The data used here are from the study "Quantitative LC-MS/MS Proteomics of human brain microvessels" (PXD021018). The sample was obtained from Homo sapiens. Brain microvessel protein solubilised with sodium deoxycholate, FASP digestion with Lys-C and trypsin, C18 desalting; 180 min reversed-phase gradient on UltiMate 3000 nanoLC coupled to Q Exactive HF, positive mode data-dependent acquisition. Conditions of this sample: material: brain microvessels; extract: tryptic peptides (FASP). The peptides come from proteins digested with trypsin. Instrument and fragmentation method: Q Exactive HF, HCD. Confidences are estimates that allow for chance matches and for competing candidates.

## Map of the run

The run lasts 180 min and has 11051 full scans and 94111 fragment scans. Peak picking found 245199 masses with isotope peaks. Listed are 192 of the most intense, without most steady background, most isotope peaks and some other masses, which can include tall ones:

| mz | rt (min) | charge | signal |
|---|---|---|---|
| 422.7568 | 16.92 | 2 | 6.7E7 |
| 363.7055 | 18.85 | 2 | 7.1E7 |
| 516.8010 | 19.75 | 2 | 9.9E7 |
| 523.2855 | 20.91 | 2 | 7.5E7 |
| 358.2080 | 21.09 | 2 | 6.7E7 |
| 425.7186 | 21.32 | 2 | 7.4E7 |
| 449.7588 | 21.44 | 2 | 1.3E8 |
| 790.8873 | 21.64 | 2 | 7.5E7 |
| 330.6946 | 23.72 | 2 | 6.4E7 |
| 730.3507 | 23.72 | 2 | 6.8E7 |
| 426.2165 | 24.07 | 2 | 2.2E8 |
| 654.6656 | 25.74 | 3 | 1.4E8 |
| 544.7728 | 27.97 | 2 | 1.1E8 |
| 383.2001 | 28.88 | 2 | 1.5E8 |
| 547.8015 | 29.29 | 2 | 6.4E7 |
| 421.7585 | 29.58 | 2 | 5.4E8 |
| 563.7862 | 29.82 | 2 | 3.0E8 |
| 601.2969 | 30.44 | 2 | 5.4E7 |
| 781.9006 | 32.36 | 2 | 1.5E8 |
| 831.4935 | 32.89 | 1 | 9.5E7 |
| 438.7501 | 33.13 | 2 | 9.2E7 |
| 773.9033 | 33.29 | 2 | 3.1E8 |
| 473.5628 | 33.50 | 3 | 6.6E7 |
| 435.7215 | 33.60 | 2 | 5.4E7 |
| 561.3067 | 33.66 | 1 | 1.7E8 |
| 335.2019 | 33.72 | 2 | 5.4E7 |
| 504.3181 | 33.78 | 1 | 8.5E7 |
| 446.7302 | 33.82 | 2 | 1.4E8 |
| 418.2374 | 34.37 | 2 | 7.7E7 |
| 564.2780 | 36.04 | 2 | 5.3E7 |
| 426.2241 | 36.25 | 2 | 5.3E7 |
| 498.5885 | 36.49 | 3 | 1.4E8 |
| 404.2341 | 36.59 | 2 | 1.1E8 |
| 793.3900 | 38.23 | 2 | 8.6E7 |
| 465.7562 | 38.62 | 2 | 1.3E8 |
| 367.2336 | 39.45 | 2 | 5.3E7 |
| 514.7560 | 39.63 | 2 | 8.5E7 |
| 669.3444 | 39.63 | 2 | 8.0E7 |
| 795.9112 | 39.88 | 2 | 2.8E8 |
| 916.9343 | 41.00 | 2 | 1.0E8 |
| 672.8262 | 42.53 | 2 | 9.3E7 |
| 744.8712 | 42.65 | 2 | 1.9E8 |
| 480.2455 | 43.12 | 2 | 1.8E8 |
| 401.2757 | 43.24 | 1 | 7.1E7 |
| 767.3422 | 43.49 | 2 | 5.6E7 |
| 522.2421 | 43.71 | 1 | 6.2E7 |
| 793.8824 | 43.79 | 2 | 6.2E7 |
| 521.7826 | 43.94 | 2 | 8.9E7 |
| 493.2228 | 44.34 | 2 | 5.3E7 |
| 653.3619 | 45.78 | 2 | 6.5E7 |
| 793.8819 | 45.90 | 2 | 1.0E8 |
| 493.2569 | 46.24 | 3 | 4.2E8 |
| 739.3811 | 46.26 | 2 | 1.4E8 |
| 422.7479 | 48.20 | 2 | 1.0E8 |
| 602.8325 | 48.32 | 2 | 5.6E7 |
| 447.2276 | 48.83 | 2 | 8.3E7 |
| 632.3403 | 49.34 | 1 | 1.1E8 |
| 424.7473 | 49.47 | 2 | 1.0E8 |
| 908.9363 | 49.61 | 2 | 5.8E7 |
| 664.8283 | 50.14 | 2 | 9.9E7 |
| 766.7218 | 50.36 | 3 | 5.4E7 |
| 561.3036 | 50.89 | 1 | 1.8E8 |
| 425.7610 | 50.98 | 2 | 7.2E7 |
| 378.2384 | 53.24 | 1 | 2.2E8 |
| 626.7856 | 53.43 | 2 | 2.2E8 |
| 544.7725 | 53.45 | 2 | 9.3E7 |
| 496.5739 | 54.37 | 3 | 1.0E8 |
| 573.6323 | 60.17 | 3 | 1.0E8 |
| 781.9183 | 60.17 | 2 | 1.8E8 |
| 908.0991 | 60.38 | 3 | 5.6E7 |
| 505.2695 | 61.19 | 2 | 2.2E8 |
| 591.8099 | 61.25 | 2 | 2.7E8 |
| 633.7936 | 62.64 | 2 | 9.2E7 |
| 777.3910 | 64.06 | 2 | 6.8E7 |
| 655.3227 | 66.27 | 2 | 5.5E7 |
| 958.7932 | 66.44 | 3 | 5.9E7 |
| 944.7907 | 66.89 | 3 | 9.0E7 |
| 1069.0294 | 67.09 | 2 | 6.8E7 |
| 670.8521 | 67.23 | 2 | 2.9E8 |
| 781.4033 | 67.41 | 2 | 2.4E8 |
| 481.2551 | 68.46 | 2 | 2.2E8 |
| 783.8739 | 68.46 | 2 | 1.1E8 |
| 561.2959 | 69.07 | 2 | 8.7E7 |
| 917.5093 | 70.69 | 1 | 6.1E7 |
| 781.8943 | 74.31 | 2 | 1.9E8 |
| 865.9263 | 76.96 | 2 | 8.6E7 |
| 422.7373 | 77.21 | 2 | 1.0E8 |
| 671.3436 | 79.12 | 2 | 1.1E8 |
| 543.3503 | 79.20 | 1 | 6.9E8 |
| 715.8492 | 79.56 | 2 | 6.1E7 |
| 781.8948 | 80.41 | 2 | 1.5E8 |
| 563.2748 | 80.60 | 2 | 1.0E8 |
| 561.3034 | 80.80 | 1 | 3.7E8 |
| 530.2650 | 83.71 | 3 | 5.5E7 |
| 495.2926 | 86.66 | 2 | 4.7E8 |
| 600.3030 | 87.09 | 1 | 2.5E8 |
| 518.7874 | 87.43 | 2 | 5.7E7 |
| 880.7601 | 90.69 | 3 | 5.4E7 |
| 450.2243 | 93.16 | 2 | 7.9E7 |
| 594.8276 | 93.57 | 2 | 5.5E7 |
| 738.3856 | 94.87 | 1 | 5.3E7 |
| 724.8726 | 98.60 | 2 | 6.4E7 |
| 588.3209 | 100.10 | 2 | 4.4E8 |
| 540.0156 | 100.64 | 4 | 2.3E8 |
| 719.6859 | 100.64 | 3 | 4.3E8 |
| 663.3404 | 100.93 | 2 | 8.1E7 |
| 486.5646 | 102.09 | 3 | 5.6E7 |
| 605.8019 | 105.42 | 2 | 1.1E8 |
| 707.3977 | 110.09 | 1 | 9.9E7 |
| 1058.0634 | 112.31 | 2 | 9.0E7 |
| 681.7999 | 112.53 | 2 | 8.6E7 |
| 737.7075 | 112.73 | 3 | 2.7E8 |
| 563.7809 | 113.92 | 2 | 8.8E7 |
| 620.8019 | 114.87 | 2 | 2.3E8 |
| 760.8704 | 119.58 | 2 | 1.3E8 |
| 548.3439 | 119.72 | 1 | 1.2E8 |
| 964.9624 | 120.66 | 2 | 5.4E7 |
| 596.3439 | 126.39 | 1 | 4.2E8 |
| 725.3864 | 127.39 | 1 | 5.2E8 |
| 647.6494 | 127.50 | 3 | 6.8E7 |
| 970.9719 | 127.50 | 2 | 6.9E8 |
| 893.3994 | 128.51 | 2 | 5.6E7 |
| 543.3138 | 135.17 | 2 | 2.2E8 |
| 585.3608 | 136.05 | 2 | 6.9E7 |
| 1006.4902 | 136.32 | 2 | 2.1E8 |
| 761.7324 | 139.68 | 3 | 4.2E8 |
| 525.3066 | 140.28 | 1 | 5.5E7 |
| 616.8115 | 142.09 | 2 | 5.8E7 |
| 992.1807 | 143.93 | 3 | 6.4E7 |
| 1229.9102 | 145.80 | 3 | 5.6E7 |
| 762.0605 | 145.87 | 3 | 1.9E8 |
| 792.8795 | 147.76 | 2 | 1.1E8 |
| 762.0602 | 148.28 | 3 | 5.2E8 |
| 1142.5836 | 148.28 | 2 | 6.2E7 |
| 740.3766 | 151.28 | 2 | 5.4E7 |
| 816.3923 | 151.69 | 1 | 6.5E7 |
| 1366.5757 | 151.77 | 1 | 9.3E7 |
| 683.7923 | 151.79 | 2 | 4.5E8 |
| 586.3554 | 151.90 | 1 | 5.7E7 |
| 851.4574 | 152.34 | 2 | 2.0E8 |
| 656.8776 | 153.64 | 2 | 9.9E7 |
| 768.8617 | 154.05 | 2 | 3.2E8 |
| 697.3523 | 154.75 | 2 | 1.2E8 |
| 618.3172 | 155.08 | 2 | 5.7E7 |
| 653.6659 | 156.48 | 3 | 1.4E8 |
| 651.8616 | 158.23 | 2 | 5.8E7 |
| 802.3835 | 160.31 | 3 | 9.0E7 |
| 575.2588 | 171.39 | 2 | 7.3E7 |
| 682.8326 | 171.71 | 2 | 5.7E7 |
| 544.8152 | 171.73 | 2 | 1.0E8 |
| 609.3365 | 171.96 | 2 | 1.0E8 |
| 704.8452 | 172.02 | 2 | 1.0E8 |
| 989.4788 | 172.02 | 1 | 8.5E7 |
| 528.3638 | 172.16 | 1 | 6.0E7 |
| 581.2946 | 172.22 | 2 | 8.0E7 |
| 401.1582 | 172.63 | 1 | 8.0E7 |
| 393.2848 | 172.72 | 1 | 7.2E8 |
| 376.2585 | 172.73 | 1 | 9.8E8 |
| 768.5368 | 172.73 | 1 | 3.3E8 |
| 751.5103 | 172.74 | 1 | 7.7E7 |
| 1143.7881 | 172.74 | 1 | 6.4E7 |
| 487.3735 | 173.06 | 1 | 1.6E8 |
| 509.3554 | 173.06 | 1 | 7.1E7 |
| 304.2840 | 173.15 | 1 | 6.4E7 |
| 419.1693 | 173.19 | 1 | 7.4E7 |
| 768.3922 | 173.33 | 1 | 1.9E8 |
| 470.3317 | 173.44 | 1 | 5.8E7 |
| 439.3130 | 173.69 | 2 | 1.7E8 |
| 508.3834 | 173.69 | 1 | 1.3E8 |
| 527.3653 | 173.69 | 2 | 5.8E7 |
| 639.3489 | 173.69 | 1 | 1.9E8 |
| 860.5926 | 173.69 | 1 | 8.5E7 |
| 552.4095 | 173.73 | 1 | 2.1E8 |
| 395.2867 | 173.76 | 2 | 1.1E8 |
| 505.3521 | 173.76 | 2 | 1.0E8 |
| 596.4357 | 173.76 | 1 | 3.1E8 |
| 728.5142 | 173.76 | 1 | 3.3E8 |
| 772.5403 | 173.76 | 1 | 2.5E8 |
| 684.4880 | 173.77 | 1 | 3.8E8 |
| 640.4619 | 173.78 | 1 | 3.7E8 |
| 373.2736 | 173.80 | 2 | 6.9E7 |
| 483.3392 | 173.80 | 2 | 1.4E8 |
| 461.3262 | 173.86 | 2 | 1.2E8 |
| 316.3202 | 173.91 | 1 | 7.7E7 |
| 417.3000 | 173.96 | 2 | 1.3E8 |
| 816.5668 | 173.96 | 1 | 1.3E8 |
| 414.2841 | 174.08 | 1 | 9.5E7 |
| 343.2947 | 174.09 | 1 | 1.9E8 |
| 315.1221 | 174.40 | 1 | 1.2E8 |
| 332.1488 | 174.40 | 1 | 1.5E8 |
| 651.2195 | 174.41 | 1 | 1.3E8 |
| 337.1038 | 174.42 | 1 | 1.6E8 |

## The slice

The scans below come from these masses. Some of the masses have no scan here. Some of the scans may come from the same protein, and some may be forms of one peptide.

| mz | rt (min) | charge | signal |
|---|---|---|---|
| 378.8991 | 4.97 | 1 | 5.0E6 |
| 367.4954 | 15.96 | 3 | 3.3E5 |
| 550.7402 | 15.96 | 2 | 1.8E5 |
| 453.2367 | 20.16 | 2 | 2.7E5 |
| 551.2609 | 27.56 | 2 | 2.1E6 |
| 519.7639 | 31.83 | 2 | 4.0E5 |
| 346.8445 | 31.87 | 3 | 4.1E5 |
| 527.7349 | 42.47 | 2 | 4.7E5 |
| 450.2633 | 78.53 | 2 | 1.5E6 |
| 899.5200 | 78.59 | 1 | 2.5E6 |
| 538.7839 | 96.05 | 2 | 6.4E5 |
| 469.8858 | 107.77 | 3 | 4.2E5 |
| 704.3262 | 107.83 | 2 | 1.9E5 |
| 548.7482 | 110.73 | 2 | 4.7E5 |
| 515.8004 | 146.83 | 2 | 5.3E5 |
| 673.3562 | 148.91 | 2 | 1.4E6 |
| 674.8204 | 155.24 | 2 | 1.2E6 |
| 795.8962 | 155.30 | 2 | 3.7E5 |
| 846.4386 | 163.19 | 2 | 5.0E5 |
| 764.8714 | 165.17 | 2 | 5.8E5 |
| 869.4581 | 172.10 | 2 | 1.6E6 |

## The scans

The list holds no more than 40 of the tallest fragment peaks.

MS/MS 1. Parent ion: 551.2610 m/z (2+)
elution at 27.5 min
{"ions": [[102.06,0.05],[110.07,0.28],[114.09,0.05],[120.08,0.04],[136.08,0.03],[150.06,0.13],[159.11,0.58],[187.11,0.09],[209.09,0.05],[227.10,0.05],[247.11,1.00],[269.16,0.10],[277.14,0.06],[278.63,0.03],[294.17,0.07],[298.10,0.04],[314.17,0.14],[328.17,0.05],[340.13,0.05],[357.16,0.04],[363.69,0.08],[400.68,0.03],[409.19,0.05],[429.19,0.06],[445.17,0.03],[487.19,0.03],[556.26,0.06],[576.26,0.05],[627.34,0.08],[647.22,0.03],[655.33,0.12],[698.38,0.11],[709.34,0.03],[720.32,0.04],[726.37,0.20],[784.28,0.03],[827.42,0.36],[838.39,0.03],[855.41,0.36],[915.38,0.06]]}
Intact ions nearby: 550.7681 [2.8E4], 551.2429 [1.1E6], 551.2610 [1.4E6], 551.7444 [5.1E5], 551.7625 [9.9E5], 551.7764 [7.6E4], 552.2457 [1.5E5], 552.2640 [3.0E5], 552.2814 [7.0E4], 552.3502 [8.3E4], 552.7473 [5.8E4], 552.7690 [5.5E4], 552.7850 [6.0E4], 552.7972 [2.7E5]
Rank 1: HRDFVAEPM (99%)
Protein: Barrier-to-autointegration factor (BANF1, O75531)
Fragment annotation: 102.06: immonium E, 110.07: immonium H, 120.08: immonium F, 150.06: y1+, 209.09: internal EP-H2O, 227.10: internal EP, 247.11: y2+, 277.14: b2-NH3+, 278.63: b4++, 294.17: b2+, 328.17: b5++, 363.69: b6++, 409.19: b3+, 556.26: b4+, 627.34: a5+, 655.33: b5+, 698.38: a6+, 709.34: b6-NH3+, 726.37: b6+, 827.42: a7+, 838.39: b7-NH3+, 855.41: b7+

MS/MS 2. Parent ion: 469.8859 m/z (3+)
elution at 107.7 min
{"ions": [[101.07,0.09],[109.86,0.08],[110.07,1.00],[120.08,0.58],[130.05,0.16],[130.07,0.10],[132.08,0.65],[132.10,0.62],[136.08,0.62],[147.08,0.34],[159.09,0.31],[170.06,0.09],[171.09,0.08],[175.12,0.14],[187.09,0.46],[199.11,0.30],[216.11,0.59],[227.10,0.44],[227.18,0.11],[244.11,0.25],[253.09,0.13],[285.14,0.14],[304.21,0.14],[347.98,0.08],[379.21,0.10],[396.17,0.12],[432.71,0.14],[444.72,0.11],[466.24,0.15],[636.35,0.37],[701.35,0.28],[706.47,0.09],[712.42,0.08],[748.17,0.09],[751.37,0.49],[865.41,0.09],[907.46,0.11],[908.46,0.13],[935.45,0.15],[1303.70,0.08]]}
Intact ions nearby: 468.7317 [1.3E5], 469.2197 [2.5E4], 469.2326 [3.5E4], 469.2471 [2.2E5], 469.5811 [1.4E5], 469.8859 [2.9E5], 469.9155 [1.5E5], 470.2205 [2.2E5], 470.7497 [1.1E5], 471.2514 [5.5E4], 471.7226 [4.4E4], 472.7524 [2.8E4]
Rank 1: GWEFHDGLSFGR (99%)
Protein: Mannosyl-oligosaccharide glucosidase (MOGS, Q13724)
Fragment annotation: 110.07: immonium H, 120.08: immonium F, 159.09: immonium W, 175.12: y1+, 216.11: a2+, 244.11: b2+, 253.09: internal HD, 285.14: internal FH, 379.21: y3+, 444.72: y8++, 466.24: y4+, 636.35: y6+, 751.37: y7+

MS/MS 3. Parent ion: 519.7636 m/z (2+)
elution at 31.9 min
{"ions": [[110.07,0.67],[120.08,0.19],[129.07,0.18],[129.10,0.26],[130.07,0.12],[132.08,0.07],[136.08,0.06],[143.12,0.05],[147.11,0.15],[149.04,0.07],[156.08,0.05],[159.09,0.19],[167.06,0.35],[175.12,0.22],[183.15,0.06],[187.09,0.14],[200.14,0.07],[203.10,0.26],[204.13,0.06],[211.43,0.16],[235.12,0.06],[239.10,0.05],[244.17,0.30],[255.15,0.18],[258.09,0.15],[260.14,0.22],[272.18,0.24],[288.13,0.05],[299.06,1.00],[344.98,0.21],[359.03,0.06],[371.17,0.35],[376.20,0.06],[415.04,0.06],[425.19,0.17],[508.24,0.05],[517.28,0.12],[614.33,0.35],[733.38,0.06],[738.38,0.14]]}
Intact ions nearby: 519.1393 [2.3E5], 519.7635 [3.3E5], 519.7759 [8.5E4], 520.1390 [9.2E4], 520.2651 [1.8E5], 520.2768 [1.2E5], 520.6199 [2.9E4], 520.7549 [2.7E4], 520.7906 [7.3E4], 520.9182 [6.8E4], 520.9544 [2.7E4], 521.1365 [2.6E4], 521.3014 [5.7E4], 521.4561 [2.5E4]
Rank 1: TWHPC[+57.0215]LPK (98%)
Protein: Phospholipid scramblase 1 (PLSCR1, O15162)
Fragment annotation: 110.07: immonium H, 129.10: y1-H2O+, 147.11: y1+, 159.09: immonium W, 244.17: y2+, 260.14: a2+, 288.13: b2+, 371.17: internal PC[+57.0215]L, 376.20: y6++, 425.19: b3+, 508.24: internal HPC[+57.0215]L, 517.28: y4+, 614.33: y5+

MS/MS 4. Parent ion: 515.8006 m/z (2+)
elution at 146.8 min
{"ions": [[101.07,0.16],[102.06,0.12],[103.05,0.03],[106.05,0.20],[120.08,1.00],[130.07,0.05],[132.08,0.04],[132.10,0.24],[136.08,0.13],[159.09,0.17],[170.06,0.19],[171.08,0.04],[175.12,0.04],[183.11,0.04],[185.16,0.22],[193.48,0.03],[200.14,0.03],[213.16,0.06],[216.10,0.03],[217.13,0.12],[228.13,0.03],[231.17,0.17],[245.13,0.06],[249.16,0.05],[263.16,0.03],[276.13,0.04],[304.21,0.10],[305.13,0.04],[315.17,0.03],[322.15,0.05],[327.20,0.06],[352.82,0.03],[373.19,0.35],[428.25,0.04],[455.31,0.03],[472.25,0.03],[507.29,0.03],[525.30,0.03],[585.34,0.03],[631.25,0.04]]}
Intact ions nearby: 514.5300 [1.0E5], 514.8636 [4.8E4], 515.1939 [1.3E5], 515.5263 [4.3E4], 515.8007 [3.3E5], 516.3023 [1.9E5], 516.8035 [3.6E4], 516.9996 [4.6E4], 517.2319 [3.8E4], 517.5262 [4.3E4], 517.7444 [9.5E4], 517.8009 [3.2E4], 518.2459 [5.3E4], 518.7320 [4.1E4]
Rank 1: IVNTPFQVL (99%)
Protein: Transmembrane 9 superfamily member 4 (TM9SF4, Q92544)
Fragment annotation: 101.07: immonium Q, 120.08: immonium F, 132.10: y1+, 185.16: a2+, 200.14: internal QV-CO, 213.16: b2+, 216.10: internal NT, 217.13: internal PF-CO, 228.13: internal QV, 231.17: y2+, 245.13: internal PF, 276.13: internal FQ, 315.17: internal VNT, 327.20: b3+, 373.19: internal PFQ, 428.25: b4+, 472.25: internal PFQV, 507.29: p-NH3++, 525.30: b5+

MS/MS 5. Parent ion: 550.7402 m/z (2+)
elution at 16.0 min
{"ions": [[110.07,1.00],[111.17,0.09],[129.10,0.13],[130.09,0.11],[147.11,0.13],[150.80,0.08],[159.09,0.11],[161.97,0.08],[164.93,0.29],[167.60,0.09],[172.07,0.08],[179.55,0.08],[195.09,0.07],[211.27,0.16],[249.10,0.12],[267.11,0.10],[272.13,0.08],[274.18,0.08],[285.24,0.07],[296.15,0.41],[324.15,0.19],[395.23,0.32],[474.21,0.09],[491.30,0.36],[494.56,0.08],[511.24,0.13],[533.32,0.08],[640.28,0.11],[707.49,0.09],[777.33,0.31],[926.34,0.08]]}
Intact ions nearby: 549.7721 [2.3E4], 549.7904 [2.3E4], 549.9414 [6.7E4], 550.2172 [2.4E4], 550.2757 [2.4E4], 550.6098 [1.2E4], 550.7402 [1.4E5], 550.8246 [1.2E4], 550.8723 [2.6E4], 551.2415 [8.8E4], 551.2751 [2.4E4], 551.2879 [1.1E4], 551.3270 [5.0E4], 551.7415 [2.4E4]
Rank 1: HWHEGC[+57.0215]FK (98%)
Protein: Four and a half LIM domains protein 5 (FHL5, Q5TD97)
Fragment annotation: 110.07: immonium H, 129.10: y1-H2O+, 130.09: y1-NH3+, 147.11: y1+, 159.09: immonium W, 249.10: internal HE-H2O, 267.11: internal HE, 296.15: a2+, 324.15: b2+, 511.24: y4+, 640.28: y5+, 777.33: y6+

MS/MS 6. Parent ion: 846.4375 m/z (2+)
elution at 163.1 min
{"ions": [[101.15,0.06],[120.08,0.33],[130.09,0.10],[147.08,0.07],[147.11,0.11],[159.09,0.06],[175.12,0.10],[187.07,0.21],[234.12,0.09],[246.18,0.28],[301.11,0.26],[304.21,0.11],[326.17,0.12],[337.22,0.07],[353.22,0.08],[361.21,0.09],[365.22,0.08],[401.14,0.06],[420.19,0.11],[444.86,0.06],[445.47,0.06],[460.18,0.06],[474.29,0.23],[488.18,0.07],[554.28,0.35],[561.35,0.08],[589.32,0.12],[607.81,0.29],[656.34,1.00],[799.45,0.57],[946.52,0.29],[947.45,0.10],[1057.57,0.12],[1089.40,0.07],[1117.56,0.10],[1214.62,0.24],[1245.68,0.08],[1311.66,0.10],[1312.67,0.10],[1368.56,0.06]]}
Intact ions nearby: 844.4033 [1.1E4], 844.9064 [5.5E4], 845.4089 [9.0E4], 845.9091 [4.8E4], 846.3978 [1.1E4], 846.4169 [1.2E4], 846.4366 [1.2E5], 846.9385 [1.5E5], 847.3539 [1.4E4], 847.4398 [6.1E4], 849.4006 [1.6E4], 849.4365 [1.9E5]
Rank 1: ADNFGIQFPLDLDVK (99%)
Protein: Phospholipid scramblase 1 (PLSCR1, O15162)
Fragment annotation: 120.08: immonium F, 130.09: y1-NH3+, 147.11: y1+, 187.07: b2+, 246.18: y2+, 301.11: b3+, 326.17: internal PLD, 361.21: y3+, 474.29: y4+, 488.18: b5-NH3+, 554.28: internal PLDLD, 589.32: y5+, 799.45: y7+, 946.52: y8+, 1057.57: y9-NH3+

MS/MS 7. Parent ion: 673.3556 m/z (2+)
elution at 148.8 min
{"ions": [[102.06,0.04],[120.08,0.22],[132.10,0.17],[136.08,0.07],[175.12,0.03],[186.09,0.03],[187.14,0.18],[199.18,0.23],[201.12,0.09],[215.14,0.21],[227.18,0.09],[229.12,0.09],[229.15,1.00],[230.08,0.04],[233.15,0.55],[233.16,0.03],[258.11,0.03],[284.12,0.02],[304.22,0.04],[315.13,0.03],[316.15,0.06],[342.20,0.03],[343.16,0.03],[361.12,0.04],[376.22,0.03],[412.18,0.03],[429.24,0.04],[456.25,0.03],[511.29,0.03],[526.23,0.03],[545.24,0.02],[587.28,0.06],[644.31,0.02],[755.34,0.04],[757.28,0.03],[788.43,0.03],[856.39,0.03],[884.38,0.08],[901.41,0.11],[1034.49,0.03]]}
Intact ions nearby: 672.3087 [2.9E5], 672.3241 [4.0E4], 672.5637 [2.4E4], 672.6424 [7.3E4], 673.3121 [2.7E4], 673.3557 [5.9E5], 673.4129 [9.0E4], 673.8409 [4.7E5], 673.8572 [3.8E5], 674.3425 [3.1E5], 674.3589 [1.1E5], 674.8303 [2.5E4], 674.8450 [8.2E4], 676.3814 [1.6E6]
Rank 1: IIDNMGQEVITL (99%)
Protein: Phospholipid scramblase 1 (PLSCR1, O15162)
Fragment annotation: 102.06: immonium E, 132.10: y1+, 186.09: internal GQ, 199.18: a2+, 201.12: internal ID-CO, 215.14: y2-H2O+, 227.18: b2+, 229.12: internal ID, 230.08: internal DN, 233.15: y2+, 258.11: internal QE, 315.13: internal GQE, 342.20: b3+, 343.16: internal IDN, 361.12: internal DNM, 456.25: b4+, 587.28: b5+, 644.31: b6+, 755.34: b7-NH3+, 884.38: b8-NH3+, 901.41: b8+

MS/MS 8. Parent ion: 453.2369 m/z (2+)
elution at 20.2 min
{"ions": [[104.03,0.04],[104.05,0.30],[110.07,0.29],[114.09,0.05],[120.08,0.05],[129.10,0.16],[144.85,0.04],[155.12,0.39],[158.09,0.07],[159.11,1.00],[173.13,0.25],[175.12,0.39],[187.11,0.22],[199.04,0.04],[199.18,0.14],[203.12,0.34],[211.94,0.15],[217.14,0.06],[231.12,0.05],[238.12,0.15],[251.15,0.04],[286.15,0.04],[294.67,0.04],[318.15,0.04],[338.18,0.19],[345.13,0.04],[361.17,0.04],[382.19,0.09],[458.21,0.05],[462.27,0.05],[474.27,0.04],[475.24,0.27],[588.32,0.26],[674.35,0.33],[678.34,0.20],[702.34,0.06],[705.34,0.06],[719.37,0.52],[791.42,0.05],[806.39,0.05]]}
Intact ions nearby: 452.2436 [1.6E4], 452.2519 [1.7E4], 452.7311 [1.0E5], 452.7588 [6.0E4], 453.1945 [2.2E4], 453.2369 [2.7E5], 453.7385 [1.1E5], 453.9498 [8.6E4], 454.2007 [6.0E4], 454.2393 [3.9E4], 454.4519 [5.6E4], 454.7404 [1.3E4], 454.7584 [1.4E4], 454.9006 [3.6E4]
Rank 1: SVMLHYR (99%)
Protein: Seipin (BSCL2, Q96G97)
Fragment annotation: 104.05: immonium M, 110.07: immonium H, 158.09: y1-NH3+, 159.11: a2+, 175.12: y1+, 187.11: b2+, 203.12: internal VM-CO, 231.12: internal VM, 251.15: internal LH, 286.15: y4-NH3++, 294.67: y4++, 318.15: b3+, 338.18: y2+, 382.19: internal MLH, 458.21: y3-NH3+, 475.24: y3+, 588.32: y4+, 702.34: y5-NH3+, 719.37: y5+

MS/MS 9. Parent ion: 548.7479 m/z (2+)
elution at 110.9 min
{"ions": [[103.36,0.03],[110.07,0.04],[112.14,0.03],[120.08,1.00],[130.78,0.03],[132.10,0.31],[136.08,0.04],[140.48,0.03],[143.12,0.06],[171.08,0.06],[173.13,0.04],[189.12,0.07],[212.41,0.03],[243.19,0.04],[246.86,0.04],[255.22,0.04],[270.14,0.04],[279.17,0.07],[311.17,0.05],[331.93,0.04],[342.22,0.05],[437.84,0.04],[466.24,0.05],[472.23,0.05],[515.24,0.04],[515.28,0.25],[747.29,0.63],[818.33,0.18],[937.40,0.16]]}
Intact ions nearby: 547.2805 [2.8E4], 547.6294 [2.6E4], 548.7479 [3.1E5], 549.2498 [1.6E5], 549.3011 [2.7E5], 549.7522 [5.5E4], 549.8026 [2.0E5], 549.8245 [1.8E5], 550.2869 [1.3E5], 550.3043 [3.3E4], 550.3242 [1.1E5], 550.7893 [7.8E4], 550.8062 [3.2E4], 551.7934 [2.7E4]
Rank 1: REWC[+57.0215]DAFL (95%)
Protein: Barrier-to-autointegration factor (BANF1, O75531)
Fragment annotation: 120.08: immonium F, 132.10: y1+, 279.17: y2+, 472.23: b3+, 747.29: b5+, 818.33: b6+

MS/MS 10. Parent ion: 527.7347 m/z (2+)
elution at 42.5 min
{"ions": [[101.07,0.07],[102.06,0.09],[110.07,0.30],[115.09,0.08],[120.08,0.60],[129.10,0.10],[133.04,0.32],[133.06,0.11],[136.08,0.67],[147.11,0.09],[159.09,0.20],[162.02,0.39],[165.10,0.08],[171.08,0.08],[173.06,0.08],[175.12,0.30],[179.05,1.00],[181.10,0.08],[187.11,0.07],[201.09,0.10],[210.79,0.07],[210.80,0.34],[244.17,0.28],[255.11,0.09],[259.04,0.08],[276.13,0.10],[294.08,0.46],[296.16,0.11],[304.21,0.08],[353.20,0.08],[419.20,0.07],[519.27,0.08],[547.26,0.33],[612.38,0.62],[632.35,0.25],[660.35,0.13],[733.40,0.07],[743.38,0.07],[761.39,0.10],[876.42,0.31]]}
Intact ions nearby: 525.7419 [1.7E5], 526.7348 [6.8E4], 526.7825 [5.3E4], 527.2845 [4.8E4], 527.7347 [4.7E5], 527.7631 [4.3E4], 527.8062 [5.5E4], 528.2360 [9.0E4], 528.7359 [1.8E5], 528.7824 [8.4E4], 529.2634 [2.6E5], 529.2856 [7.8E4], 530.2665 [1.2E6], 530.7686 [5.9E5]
Rank 1: DRFQLTDC[+57.0215] (99%)
Protein: Dihydropyrimidinase-related protein 2 (DPYSL2, Q16555)
Fragment annotation: 101.07: immonium Q, 120.08: immonium F, 133.04: immonium C(cam), 179.05: y1+, 255.11: b2-NH3+, 294.08: y2+, 419.20: b3+, 519.27: a4+, 547.26: b4+, 632.35: a5+, 660.35: b5+, 733.40: a6+, 743.38: b6-H2O+, 761.39: b6+, 876.42: b7+

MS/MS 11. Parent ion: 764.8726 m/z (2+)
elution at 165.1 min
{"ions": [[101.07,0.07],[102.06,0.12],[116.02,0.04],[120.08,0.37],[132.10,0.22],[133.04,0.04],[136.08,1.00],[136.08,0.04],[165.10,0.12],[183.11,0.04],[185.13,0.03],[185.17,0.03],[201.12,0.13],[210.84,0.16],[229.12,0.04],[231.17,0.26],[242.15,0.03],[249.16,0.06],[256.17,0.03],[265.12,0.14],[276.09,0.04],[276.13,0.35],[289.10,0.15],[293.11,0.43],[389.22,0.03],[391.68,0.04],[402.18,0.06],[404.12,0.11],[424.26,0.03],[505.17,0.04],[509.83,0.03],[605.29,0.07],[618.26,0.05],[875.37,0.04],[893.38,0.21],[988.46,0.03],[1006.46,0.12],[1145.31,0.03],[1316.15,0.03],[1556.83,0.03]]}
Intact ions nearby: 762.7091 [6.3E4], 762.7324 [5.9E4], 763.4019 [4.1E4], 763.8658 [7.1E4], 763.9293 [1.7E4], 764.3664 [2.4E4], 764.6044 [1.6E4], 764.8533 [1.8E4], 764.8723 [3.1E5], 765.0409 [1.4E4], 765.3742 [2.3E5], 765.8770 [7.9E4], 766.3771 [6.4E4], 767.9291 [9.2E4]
Rank 1: FQLTDC[+57.0215]QIYEVL (99%)
Protein: Dihydropyrimidinase-related protein 2 (DPYSL2, Q16555)
Fragment annotation: 101.07: immonium Q, 102.06: immonium E, 120.08: immonium F, 132.10: y1+, 133.04: immonium C(cam), 136.08: immonium Y, 201.12: internal EV-CO, 229.12: internal EV, 231.17: y2+, 242.15: internal QL, 265.12: internal YE-CO, 276.13: b2+, 289.10: internal C[+57.0215]Q, 293.11: internal YE, 389.22: b3+, 402.18: internal C[+57.0215]QI, 404.12: internal DC[+57.0215]Q, 505.17: internal TDC[+57.0215]Q, 605.29: b5+, 875.37: b7-H2O+, 893.38: b7+, 988.46: b8-H2O+, 1006.46: b8+

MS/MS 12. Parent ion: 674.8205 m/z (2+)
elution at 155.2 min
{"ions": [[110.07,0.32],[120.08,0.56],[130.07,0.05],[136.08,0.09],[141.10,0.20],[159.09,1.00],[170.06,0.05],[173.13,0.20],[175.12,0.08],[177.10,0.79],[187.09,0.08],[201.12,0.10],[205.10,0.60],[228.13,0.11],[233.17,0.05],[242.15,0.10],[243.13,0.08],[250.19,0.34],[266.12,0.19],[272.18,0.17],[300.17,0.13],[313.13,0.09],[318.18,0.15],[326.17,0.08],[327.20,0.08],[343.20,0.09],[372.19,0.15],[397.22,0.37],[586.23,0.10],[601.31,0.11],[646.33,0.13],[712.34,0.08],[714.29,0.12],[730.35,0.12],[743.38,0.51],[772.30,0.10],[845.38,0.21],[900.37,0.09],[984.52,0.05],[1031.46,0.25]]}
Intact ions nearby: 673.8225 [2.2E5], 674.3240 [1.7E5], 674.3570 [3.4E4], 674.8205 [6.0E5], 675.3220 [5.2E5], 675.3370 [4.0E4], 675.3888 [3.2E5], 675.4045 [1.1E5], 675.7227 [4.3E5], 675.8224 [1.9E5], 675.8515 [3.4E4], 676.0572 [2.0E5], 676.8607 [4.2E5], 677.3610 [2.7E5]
Rank 1: GFLWDEGFHQL (99%)
Protein: Mannosyl-oligosaccharide glucosidase (MOGS, Q13724)
Fragment annotation: 110.07: immonium H, 120.08: immonium F, 159.09: immonium W, 177.10: a2+, 187.09: b2-H2O+, 205.10: b2+, 242.15: y2-H2O+, 243.13: y2-NH3+, 266.12: internal HQ, 300.17: b3-H2O+, 318.18: b3+, 397.22: y3+, 601.31: y5+, 712.34: y6-H2O+, 730.35: y6+, 845.38: y7+, 1031.46: y8+

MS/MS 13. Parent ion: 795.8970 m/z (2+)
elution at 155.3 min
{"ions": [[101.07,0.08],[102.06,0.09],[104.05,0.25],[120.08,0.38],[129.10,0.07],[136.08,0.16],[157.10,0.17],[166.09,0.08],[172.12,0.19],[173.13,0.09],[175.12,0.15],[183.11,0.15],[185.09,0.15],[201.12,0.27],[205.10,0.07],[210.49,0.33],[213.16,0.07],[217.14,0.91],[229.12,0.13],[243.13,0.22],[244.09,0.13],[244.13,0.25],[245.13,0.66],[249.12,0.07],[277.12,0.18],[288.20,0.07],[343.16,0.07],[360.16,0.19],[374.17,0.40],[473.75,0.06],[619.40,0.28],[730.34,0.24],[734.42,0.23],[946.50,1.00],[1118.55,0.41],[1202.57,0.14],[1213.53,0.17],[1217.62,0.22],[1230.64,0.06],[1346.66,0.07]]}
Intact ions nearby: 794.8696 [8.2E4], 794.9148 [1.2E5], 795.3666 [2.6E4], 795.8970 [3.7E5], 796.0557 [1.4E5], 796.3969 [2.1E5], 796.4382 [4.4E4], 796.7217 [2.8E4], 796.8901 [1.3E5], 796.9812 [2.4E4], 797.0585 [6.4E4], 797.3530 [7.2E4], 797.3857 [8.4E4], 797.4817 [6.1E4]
Rank 1: MLEVGDPDDLAFLR (99%)
Protein: Mannosyl-oligosaccharide glucosidase (MOGS, Q13724)
Fragment annotation: 102.06: immonium E, 104.05: immonium M, 120.08: immonium F, 129.10: internal VG-CO, 157.10: internal VG, 175.12: y1+, 201.12: internal EV-CO, 217.14: a2+, 229.12: internal EV, 243.13: internal LE, 245.13: b2+, 288.20: y2+, 374.17: b3+, 473.75: y8++, 619.40: y5+, 734.42: y6+, 946.50: y8+, 1118.55: y10+, 1217.62: y11+, 1346.66: y12+

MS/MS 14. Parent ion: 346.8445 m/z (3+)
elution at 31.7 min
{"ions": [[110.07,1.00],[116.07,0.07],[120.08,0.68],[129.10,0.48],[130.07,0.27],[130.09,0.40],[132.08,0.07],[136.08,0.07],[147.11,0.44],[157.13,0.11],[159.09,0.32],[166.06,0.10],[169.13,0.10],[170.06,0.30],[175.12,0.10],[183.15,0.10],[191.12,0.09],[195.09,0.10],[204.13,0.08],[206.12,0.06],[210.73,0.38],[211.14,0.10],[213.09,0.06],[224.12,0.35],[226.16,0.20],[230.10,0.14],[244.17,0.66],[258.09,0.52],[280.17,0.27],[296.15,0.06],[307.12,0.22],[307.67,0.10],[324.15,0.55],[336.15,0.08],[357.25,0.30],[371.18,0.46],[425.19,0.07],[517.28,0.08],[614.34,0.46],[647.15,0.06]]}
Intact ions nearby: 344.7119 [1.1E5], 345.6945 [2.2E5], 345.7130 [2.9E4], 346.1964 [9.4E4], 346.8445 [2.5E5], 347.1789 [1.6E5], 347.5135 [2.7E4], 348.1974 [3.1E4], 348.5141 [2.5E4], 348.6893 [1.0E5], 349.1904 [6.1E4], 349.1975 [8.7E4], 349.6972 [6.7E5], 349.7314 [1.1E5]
The same neutral mass as scan 3, in a different charge state and at about the same time. The peaks in common include that scan's b3+, y1+, y2+, y4+ and y5+.
Rank 1: TWHPC[+57.0215]LPK (99%)
Protein: Phospholipid scramblase 1 (PLSCR1, O15162)
Fragment annotation: 110.07: immonium H, 129.10: y1-H2O+, 130.09: y1-NH3+, 147.11: y1+, 159.09: immonium W, 226.16: y2-H2O+, 244.17: y2+, 307.67: y5++, 357.25: y3+, 371.18: internal PC[+57.0215]L, 425.19: b3+, 517.28: y4+, 614.34: y5+

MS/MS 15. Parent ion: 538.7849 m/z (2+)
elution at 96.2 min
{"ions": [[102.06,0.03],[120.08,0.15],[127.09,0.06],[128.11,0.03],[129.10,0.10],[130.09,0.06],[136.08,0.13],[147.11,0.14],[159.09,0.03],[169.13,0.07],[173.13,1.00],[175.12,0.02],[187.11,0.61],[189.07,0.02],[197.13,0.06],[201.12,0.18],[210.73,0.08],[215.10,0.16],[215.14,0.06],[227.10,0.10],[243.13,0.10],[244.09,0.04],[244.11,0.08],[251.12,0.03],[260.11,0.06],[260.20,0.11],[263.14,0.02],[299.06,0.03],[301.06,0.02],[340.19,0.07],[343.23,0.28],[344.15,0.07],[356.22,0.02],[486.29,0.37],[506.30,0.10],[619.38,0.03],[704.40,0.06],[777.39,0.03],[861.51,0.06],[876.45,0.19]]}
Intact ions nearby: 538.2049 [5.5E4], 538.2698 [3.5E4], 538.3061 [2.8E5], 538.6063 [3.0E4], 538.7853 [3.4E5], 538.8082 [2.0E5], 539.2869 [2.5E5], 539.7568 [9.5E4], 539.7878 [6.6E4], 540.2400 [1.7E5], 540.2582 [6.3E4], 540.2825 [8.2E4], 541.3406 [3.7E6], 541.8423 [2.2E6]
Rank 1: SLGDAFPELK (99%)
Protein: Alanine--tRNA ligase, cytoplasmic (AARS1, P49588)
Fragment annotation: 102.06: immonium E, 120.08: immonium F, 129.10: y1-H2O+, 130.09: y1-NH3+, 147.11: y1+, 173.13: a2+, 201.12: b2+, 215.14: internal EL-CO, 227.10: internal PE, 243.13: internal EL, 244.09: internal GDA, 260.20: y2+, 340.19: internal PEL, 486.29: y4+, 704.40: y6+, 876.45: y8+

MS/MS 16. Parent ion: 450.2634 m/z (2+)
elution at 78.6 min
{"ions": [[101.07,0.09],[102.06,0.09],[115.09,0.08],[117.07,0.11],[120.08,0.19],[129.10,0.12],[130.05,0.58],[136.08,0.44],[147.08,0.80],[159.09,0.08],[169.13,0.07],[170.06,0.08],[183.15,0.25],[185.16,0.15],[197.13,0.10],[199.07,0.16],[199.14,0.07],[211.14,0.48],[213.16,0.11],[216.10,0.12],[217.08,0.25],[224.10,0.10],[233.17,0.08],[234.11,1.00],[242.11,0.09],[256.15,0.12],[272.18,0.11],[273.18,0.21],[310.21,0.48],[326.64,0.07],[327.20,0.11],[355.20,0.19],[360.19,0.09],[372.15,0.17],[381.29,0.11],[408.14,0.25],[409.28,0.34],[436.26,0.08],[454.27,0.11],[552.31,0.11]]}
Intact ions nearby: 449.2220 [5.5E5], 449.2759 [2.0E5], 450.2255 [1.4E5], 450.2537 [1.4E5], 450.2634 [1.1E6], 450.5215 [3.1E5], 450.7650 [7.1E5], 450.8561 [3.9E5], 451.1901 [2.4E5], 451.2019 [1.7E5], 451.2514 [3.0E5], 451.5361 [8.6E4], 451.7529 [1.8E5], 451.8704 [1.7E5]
Rank 1: GSPLVVISQ (99%)
Protein: Dihydropyrimidinase-related protein 2 (DPYSL2, Q16555) (or a close relative)
Fragment annotation: 101.07: immonium Q, 117.07: a2+, 130.05: y1-NH3+, 147.08: y1+, 183.15: internal PL-CO, 185.16: internal LV-CO, 199.14: internal VV, 211.14: internal PL, 213.16: internal LV, 216.10: y2-H2O+, 217.08: y2-NH3+, 224.10: b3-H2O+, 234.11: y2+, 242.11: b3+, 310.21: internal PLV, 327.20: a4+, 355.20: b4+, 409.28: internal PLVV, 436.26: b5-H2O+, 454.27: b5+

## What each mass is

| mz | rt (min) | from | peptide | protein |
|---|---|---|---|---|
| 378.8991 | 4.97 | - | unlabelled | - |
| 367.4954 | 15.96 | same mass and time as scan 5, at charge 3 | HWHEGC[+57.0215]FK | FHL5 |
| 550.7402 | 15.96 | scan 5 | HWHEGC[+57.0215]FK | FHL5 |
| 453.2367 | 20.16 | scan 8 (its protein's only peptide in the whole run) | SVMLHYR | BSCL2 (rests on one peptide) |
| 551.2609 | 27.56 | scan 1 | HRDFVAEPM | BANF1 |
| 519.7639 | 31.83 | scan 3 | TWHPC[+57.0215]LPK | PLSCR1 |
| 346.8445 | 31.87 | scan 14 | TWHPC[+57.0215]LPK | PLSCR1 |
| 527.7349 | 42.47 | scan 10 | DRFQLTDC[+57.0215] | DPYSL2 |
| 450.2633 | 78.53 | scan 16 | GSPLVVISQ | DPYSL2 (or a close relative) |
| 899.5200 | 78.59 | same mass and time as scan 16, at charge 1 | GSPLVVISQ | DPYSL2 (or a close relative) |
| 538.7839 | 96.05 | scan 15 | SLGDAFPELK | AARS1 |
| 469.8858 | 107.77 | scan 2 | GWEFHDGLSFGR | MOGS |
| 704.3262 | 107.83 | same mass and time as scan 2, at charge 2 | GWEFHDGLSFGR | MOGS |
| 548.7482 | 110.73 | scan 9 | REWC[+57.0215]DAFL | BANF1 |
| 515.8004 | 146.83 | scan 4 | IVNTPFQVL | TM9SF4 |
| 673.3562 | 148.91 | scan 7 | IIDNMGQEVITL | PLSCR1 |
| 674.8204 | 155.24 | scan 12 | GFLWDEGFHQL | MOGS |
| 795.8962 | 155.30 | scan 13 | MLEVGDPDDLAFLR | MOGS |
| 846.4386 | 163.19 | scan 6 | ADNFGIQFPLDLDVK | PLSCR1 |
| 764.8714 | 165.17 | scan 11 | FQLTDC[+57.0215]QIYEVL | DPYSL2 |
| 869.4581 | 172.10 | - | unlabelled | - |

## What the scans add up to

- Scans 1 and 9: 2 peptides of Barrier-to-autointegration factor (BANF1, O75531). These scans cover residues 7-15 and 82-89 of its 89 residues.
- Scans 2, 12 and 13: 3 peptides of Mannosyl-oligosaccharide glucosidase (MOGS, Q13724). These scans cover residues 147-158, 447-457 and 522-535 of its 837 residues.
- Scans 3, 6, 7 and 14: 3 peptides of Phospholipid scramblase 1 (PLSCR1, O15162). These scans cover residues 164-175, 209-216 and 274-288 of its 318 residues.
- Scans 10, 11 and 16: 3 peptides of Dihydropyrimidinase-related protein 2 (DPYSL2, Q16555). These scans cover residues 172-185 and 441-449 of its 572 residues. 1 of the peptides could also come from a close relative.